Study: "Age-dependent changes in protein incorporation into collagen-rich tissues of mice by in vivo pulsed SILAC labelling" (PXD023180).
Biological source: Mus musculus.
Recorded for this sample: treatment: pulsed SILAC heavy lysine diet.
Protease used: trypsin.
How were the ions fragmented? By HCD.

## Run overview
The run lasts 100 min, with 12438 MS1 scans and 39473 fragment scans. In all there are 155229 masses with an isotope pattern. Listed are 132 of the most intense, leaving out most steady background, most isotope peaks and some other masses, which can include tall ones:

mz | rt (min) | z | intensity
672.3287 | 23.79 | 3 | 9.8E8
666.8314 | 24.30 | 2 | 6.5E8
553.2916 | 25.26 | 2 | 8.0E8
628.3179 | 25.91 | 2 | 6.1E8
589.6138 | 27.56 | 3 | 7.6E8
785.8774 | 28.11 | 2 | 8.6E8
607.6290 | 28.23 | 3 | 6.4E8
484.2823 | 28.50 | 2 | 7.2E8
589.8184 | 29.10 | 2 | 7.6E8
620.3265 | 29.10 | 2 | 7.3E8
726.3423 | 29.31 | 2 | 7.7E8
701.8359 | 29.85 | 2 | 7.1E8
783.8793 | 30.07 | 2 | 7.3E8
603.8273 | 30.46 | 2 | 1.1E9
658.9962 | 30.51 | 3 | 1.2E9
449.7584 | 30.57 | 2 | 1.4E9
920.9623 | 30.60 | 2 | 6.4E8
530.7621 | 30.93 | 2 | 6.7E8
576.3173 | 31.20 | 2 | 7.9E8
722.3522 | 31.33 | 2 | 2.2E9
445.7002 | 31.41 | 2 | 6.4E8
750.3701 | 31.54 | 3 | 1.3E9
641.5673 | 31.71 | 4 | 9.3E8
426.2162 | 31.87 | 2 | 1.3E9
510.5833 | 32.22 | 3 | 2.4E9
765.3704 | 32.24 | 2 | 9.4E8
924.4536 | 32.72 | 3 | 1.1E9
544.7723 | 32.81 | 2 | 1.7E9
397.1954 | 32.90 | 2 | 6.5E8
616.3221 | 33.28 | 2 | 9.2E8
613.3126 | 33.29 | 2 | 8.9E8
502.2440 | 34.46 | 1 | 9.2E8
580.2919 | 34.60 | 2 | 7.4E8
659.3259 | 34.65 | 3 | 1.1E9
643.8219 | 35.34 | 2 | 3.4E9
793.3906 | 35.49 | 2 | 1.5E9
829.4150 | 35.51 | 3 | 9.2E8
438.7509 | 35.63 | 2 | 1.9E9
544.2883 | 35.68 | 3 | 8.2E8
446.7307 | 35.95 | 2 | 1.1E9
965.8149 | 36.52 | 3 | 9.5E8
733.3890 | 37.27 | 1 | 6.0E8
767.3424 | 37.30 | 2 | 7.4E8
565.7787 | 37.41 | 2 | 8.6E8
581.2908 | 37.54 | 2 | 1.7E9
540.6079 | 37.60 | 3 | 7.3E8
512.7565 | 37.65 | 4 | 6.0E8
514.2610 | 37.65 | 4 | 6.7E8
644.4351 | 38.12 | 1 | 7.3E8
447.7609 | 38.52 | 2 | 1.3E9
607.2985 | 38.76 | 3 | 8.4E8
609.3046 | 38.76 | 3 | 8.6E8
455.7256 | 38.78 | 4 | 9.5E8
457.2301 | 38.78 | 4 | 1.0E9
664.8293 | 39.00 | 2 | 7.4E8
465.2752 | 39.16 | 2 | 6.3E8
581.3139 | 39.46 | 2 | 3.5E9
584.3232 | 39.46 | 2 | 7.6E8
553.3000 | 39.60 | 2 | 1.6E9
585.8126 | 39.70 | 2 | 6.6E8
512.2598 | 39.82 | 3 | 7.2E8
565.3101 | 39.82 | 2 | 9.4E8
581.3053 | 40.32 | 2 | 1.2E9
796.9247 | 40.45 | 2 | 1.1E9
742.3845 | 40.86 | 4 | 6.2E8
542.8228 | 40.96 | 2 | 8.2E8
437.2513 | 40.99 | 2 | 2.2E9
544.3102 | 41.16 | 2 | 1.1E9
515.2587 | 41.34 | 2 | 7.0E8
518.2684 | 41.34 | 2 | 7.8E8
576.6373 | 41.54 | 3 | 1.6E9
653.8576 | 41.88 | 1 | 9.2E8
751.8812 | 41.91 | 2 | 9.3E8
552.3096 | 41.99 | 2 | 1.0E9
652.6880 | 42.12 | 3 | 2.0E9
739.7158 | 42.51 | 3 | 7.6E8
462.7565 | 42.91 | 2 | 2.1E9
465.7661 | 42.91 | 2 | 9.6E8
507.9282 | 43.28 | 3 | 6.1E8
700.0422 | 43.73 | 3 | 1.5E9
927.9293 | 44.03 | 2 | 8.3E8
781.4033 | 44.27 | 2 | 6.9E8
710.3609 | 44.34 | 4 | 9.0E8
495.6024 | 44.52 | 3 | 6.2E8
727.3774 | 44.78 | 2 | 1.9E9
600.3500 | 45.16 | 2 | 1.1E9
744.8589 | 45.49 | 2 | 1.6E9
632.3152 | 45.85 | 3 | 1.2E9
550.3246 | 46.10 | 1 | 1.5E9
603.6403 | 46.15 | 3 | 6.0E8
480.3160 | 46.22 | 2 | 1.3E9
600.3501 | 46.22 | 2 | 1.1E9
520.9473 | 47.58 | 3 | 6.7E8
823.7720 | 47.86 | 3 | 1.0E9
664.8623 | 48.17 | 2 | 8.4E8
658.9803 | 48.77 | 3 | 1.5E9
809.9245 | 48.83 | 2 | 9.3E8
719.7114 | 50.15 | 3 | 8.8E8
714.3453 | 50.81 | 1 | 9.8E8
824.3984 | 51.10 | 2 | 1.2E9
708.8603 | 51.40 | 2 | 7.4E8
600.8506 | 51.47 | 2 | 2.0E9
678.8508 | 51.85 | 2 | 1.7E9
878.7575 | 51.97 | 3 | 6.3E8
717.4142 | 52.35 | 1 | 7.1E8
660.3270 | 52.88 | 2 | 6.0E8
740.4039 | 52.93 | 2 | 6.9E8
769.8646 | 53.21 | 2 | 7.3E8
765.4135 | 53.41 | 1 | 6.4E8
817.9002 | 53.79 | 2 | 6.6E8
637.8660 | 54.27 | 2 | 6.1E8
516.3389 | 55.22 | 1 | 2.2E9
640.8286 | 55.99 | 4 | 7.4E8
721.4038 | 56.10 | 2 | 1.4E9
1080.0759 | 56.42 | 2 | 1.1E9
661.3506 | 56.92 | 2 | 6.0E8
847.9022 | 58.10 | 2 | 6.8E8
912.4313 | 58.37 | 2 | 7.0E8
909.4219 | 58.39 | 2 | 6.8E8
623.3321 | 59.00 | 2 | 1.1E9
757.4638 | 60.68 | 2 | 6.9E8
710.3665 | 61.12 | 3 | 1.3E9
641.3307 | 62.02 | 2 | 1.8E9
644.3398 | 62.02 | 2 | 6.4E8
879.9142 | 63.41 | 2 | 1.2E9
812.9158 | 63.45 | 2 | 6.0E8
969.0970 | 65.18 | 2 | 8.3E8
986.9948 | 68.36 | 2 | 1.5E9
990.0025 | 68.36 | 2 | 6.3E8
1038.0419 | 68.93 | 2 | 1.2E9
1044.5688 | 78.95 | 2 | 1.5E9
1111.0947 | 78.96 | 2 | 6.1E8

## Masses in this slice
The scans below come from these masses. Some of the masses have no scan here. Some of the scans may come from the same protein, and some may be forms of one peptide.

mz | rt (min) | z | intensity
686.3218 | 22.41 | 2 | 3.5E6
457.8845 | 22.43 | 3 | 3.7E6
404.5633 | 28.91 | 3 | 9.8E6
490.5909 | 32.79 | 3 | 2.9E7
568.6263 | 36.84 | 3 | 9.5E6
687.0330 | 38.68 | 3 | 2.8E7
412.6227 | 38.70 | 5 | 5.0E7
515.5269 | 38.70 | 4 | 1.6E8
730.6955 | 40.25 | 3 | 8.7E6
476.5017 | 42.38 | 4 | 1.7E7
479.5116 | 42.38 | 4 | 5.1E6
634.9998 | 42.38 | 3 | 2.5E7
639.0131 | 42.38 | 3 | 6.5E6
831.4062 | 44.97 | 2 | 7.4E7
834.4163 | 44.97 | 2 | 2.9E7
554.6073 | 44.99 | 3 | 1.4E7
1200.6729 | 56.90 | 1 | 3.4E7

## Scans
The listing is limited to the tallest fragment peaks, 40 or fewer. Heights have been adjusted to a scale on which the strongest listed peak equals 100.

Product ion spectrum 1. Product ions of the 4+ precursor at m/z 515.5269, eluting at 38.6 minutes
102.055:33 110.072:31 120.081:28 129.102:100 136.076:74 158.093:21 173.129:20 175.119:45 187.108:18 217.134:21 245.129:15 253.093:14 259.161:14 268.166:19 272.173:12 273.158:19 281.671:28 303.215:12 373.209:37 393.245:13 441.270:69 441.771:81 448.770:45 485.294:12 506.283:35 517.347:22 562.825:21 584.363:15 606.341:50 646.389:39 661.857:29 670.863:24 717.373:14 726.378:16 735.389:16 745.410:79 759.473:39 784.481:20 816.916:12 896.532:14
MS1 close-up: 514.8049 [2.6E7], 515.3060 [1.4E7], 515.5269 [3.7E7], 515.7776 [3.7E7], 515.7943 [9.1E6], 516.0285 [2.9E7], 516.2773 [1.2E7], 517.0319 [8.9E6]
Assignments: 102.055 immonium E; 110.072 immonium H; 136.076 immonium Y; 158.093 y1-NH3; 175.119 y1; 253.093 internal-DH; 303.215 y2; 448.770 y7(2+); 506.283 y8(2+); 517.347 y4; 562.825 y9(2+); 606.341 y10(2+); 646.389 y5; 661.857 y11-H2O(2+); 670.863 y11(2+); 726.378 y12-H2O(2+); 735.389 y12(2+); 759.473 y6; 816.916 y13(2+); 896.532 y7
ID: IKNAYEESLDHLETLKR, probability 0.99
Source protein: Myosin-1 (Myh1, Q5SX40)

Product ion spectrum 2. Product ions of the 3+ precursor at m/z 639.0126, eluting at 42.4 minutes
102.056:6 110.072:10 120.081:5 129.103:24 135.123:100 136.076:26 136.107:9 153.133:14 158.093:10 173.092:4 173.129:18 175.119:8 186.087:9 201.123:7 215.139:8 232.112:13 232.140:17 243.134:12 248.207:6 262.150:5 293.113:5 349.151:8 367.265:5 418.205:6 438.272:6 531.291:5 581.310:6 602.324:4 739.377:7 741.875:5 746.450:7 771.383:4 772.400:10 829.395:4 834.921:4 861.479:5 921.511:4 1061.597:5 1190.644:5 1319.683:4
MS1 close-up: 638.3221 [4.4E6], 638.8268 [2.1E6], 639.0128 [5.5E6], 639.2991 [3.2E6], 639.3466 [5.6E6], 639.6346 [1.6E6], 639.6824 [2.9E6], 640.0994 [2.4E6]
Assignments: 102.056 immonium E; 110.072 immonium H; 135.123 y1-H2O; 136.076 immonium Y; 136.107 y1-NH3; 153.133 y1; 248.207 b2; 349.151 internal-NAY; 367.265 y3; 741.875 y12(2+); 746.450 y6; 861.479 y7; 1061.597 y9; 1190.644 y10; 1319.683 y11
ID: IK(+6)NAYEESLDHLETLK(+6), probability 0.99
Source protein: Myosin-1 (Myh1, Q5SX40)

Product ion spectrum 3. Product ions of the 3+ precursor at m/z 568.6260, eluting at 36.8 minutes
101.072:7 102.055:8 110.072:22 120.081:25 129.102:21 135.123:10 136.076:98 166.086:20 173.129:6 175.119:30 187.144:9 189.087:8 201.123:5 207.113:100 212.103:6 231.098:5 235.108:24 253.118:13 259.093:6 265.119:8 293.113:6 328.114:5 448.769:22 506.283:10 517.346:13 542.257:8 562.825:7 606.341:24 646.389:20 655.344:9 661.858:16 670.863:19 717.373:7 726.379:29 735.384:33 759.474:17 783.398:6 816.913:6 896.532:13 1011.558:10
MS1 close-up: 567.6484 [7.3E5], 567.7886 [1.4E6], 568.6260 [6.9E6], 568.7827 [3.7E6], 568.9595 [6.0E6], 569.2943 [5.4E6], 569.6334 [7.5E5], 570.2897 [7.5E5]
Compared with scan 1, this peptide measures about 355.22 Da lighter. Shared peaks include scan 1's y7, y7(2+), y8(2+), y9(2+), y10(2+), y11(2+), y12(2+) and y13(2+).
Assignments: 102.055 immonium E; 110.072 immonium H; 136.076 immonium Y; 173.129 internal-SL-CO; 175.119 y1; 201.123 internal-SL; 207.113 a2; 231.098 internal-ET; 235.108 b2; 259.093 internal-EE; 265.119 internal-YE-CO; 293.113 internal-YE; 448.769 y7(2+); 506.283 y8(2+); 517.346 y4; 562.825 y9(2+); 606.341 y10(2+); 646.389 y5; 661.858 y11-H2O(2+); 670.863 y11(2+); 726.379 y12-H2O(2+); 735.384 y12(2+); 759.474 y6; 816.913 y13(2+); 896.532 y7; 1011.558 y8
ID: AYEESLDHLETLKR, probability 0.99
Source protein: Myosin-1 (Myh1, Q5SX40)

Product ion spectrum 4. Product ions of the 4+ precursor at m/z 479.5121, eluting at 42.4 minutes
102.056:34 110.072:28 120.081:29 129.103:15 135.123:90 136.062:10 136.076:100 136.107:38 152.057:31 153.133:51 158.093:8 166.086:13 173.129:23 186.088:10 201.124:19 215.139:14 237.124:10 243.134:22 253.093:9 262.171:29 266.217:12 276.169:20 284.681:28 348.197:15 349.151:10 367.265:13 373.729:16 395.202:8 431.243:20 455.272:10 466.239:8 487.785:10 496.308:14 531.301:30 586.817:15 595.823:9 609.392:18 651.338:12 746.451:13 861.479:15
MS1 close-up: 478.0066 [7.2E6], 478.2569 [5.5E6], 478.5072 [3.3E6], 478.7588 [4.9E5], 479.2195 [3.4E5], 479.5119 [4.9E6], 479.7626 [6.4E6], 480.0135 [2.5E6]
Same neutral mass as scan 2, at another charge and at about the same time. Shared peaks include that scan's y1, y3, y6 and y7.
Assignments: 102.056 immonium E; 110.072 immonium H; 135.123 y1-H2O; 136.076 immonium Y; 136.107 y1-NH3; 153.133 y1; 158.093 internal-NA-CO; 173.129 internal-SL-CO; 186.088 internal-NA; 201.124 internal-SL; 215.139 internal-TL; 243.134 internal-LE; 253.093 internal-DH; 266.217 y2; 349.151 internal-NAY; 367.265 y3; 373.729 y6(2+); 431.243 y7(2+); 487.785 y8(2+); 496.308 y4; 531.301 y9(2+); 586.817 y10-H2O(2+); 595.823 y10(2+); 609.392 y5; 651.338 y11-H2O(2+); 746.451 y6; 861.479 y7
ID: IK(+6)NAYEESLDHLETLK(+6), probability 0.99
Source protein: Myosin-1 (Myh1, Q5SX40)

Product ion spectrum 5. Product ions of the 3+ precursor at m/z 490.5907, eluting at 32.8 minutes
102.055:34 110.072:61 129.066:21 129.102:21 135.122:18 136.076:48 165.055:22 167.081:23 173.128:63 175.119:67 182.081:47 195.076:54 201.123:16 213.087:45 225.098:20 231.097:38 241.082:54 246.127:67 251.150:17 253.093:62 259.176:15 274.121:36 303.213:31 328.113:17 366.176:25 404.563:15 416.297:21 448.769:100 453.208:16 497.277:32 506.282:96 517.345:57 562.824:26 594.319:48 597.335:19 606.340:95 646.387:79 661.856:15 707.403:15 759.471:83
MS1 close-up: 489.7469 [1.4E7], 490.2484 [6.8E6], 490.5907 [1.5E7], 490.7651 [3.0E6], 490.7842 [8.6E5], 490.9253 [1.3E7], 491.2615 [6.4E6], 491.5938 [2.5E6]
Compared with scan 3, this peptide measures about 234.11 Da lighter. Recurring here: scan 3's y1, y4, y5, y6, y7(2+), y8(2+), y9(2+) and y10(2+).
Assignments: 102.055 a1; 110.072 immonium H; 173.128 internal-SL-CO; 175.119 y1; 201.123 internal-SL; 225.098 internal-DH-CO; 231.097 a2; 241.082 b2-H2O; 251.150 internal-HL; 253.093 internal-DH; 259.176 y4(2+); 303.213 y2; 328.113 b3-H2O; 366.176 internal-LDH; 404.563 y10(3+); 416.297 y3; 448.769 y7(2+); 453.208 internal-SLDH; 497.277 y8-H2O(2+); 506.282 y8(2+); 517.345 y4; 562.824 y9(2+); 597.335 y10-H2O(2+); 606.340 y10(2+); 646.387 y5; 661.856 y11-H2O(2+); 759.471 y6
ID: EESLDHLETLKR, probability 0.99
Source protein: Myosin-1 (Myh1, Q5SX40)

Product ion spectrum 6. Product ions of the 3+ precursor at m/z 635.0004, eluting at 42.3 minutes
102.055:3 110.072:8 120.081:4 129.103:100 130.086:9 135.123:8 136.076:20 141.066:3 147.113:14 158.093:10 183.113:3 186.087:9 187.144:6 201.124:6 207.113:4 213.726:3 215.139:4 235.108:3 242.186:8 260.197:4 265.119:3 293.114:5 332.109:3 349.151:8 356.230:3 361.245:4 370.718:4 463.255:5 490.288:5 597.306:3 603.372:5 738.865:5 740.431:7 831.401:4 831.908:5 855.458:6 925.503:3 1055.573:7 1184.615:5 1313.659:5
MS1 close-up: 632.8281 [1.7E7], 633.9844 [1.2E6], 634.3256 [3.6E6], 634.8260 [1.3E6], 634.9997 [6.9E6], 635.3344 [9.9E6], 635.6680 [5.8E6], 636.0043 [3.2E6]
Relative to scan 1, the neutral mass is about 156.10 Da lighter. Moved by the same mass: scan 1's y2 to 147.113 (y1 here), y4 to 361.245 (y3 here), y5 to 490.288 (y4 here), y6 to 603.372 (y5 here), y7 to 740.431 (y6 here).
Assignments: 102.055 immonium E; 110.072 immonium H; 129.103 y1-H2O; 130.086 y1-NH3; 136.076 immonium Y; 147.113 y1; 242.186 b2; 260.197 y2; 349.151 internal-NAY; 356.230 b3; 361.245 y3; 370.718 y6(2+); 490.288 y4; 597.306 y15(3+); 603.372 y5; 738.865 y12(2+); 740.431 y6; 831.401 y14(2+); 831.908 y14(2+) isotope; 855.458 y7; 1055.573 y9; 1184.615 y10; 1313.659 y11
ID: IKNAYEESLDHLETLK, probability 0.99
Source protein: Myosin-1 (Myh1, Q5SX40)

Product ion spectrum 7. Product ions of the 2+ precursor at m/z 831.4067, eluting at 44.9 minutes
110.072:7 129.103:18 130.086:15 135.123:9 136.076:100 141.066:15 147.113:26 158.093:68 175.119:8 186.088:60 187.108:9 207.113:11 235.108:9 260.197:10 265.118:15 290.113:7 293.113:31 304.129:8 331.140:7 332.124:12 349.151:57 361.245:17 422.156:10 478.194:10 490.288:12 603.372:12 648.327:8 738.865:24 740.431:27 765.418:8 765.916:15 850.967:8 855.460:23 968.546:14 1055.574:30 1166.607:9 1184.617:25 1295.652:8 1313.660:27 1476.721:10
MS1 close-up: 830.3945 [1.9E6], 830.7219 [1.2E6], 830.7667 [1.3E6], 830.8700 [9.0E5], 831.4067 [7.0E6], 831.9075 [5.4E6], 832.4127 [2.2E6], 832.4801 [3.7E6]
Relative to scan 6, this peptide measures about 241.18 Da lighter. Recurring here: scan 6's y4, y5, y6, y7, y9, y10, y11 and y12(2+).
Assignments: 110.072 immonium H; 129.103 y1-H2O; 130.086 y1-NH3; 136.076 immonium Y; 147.113 y1; 158.093 a2; 186.088 b2; 207.113 internal-AY-CO; 235.108 internal-AY; 260.197 y2; 265.118 internal-YE-CO; 293.113 internal-YE; 331.140 b3-H2O; 332.124 b3-NH3; 349.151 b3; 361.245 y3; 422.156 internal-YEE; 478.194 b4; 490.288 y4; 603.372 y5; 648.327 y11-H2O(2+); 738.865 y12(2+); 740.431 y6; 855.460 y7; 968.546 y8; 1055.574 y9; 1166.607 y10-H2O; 1184.617 y10; 1295.652 y11-H2O; 1313.660 y11; 1476.721 y12
ID: NAYEESLDHLETLK, probability 0.99
Source protein: Myosin-1 (Myh1, Q5SX40)

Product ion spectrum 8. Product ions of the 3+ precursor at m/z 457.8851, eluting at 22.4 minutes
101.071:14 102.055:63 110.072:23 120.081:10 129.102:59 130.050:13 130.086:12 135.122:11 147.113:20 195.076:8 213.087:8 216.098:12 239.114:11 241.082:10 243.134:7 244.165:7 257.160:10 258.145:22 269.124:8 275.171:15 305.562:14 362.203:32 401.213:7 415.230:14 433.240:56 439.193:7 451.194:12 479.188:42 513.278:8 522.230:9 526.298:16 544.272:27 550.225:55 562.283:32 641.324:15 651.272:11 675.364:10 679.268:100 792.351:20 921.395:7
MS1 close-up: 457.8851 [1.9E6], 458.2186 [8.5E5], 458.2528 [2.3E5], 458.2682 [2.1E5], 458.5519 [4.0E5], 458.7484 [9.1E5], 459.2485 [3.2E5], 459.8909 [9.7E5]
Assignments: 101.071 immonium Q; 102.055 a1; 110.072 immonium H; 129.102 y1-H2O; 130.086 y1-NH3; 147.113 y1; 216.098 internal-SQ; 239.114 internal-TH; 241.082 b2-H2O; 243.134 internal-EL; 257.160 y2-H2O; 258.145 y2-NH3; 275.171 y2; 362.203 y3; 415.230 y4-H2O; 433.240 y4; 439.193 internal-ETHA; 479.188 b4-H2O; 544.272 y5-H2O; 550.225 b5-H2O; 562.283 y5; 675.364 y6; 679.268 b6-H2O; 792.351 b7-H2O; 921.395 b8-H2O
ID: EETHAELEASQK, probability 0.99
Source protein: Myosin-1 (Myh1, Q5SX40) (or a close relative)

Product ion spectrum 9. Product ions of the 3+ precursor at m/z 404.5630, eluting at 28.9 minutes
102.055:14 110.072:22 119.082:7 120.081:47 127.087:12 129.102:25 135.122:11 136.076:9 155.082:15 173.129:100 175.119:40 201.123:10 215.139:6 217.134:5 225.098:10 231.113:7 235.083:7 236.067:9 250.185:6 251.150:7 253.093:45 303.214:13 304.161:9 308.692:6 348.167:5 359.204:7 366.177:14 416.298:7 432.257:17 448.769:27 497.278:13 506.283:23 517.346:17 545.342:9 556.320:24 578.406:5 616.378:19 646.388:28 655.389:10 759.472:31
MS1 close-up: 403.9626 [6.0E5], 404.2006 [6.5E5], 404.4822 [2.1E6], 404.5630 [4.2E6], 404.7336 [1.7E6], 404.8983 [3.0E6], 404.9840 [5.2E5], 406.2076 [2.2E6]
Against scan 5, this peptide measures about 258.08 Da lighter. Recurring here: that scan's y1, y2, y3, y4, y5, y6, y7(2+) and y8(2+).
Assignments: 102.055 immonium E; 110.072 immonium H; 173.129 a2; 175.119 y1; 201.123 b2; 215.139 internal-TL; 225.098 internal-DH-CO; 251.150 internal-HL; 253.093 internal-DH; 303.214 y2; 366.177 internal-LDH; 416.298 y3; 448.769 y7(2+); 497.278 y8-H2O(2+); 506.283 y8(2+); 517.346 y4; 646.388 y5; 759.472 y6
ID: SLDHLETLKR, probability 0.99
Source protein: Myosin-1 (Myh1, Q5SX40)

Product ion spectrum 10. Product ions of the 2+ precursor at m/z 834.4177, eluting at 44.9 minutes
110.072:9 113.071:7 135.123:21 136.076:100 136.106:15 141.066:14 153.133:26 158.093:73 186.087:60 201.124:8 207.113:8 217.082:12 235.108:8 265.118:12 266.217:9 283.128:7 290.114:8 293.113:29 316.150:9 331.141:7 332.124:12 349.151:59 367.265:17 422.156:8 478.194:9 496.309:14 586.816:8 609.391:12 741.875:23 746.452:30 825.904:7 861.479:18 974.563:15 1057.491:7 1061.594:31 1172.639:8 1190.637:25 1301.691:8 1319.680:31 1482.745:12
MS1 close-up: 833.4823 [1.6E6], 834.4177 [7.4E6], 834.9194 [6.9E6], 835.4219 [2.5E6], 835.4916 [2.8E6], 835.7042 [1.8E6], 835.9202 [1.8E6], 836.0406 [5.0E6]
Compared with scan 7, the neutral mass is about 6.02 Da heavier. Recurring here: scan 7's b2, b3 and b4. Moved by the same mass: that scan's y1 to 153.133, y2 to 266.217, y3 to 367.265, y4 to 496.309, y5 to 609.391.
Assignments: 110.072 immonium H; 135.123 y1-H2O; 136.076 immonium Y; 136.106 y1-NH3; 153.133 y1; 158.093 a2; 186.087 b2; 201.124 internal-SL; 207.113 internal-AY-CO; 217.082 internal-ES; 235.108 internal-AY; 265.118 internal-YE-CO; 266.217 y2; 293.113 internal-YE; 316.150 internal-SLD; 331.141 b3-H2O; 332.124 b3-NH3; 349.151 b3; 367.265 y3; 422.156 internal-YEE; 478.194 b4; 496.309 y4; 586.816 y10-H2O(2+); 609.391 y5; 741.875 y12(2+); 746.452 y6; 825.904 parent-NH3(2+); 861.479 y7; 974.563 y8; 1061.594 y9; 1190.637 y10; 1319.680 y11; 1482.745 y12
ID: NAYEESLDHLETLK(+6), probability 0.99
Source protein: Myosin-1 (Myh1, Q5SX40)

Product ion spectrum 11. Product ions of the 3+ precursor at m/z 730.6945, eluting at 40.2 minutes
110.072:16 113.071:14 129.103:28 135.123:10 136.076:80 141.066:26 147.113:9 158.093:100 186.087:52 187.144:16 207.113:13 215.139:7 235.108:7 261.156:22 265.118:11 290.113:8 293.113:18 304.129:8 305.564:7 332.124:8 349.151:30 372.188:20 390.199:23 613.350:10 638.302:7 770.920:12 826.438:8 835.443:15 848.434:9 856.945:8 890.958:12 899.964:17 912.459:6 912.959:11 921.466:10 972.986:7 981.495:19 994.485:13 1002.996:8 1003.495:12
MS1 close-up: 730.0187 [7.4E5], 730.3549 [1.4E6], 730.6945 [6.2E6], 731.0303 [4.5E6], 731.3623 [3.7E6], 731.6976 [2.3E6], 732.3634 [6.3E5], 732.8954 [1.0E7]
Assignments: 110.072 immonium H; 129.103 y1-H2O; 136.076 immonium Y; 147.113 y1; 158.093 a2; 186.087 b2; 187.144 internal-TL-CO; 207.113 internal-AY-CO; 215.139 internal-TL; 235.108 internal-AY; 261.156 y2; 265.118 internal-YE-CO; 293.113 internal-YE; 332.124 b3-NH3; 349.151 b3; 372.188 y3-H2O; 390.199 y3; 848.434 y14-NH3(2+); 856.945 y14(2+); 912.459 y15-H2O(2+); 912.959 y15-NH3(2+); 921.466 y15(2+); 994.485 y16-NH3(2+); 1002.996 y16(2+); 1003.495 y16(2+) isotope
ID: NAYEESLDHLETLKR(cit)ENK, probability 0.40
Source protein: Myosin-1 (Myh1, Q5SX40), if the peptide is right

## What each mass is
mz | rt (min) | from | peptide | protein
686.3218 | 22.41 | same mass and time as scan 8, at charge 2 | EETHAELEASQK | Myh1 (or a close relative)
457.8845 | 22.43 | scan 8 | EETHAELEASQK | Myh1 (or a close relative)
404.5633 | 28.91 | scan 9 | SLDHLETLKR | Myh1
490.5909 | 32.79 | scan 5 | EESLDHLETLKR | Myh1
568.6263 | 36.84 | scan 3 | AYEESLDHLETLKR | Myh1
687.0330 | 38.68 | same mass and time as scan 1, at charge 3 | IKNAYEESLDHLETLKR | Myh1
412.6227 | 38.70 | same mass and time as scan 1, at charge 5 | IKNAYEESLDHLETLKR | Myh1
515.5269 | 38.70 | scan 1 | IKNAYEESLDHLETLKR | Myh1
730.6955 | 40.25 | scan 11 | NAYEESLDHLETLKR(cit)ENK (only a guess) | Myh1, if the peptide is right
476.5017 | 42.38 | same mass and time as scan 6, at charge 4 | IKNAYEESLDHLETLK | Myh1
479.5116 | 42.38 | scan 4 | IK(+6)NAYEESLDHLETLK(+6) | Myh1
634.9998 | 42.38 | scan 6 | IKNAYEESLDHLETLK | Myh1
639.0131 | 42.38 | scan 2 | IK(+6)NAYEESLDHLETLK(+6) | Myh1
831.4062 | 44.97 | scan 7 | NAYEESLDHLETLK | Myh1
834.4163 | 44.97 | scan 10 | NAYEESLDHLETLK(+6) | Myh1
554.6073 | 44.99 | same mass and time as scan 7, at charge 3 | NAYEESLDHLETLK | Myh1
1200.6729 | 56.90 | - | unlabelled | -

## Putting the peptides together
- Scans 1, 2, 3, 4, 5, 6, 7, 8, 9 and 10: 7 peptides of Myosin-1 (Myh1, Q5SX40). These scans cover residues 1468-1479 and 1491-1507 of its 1942 residues. 1 of the peptides could also come from a close relative. Scan 11 may belong here too.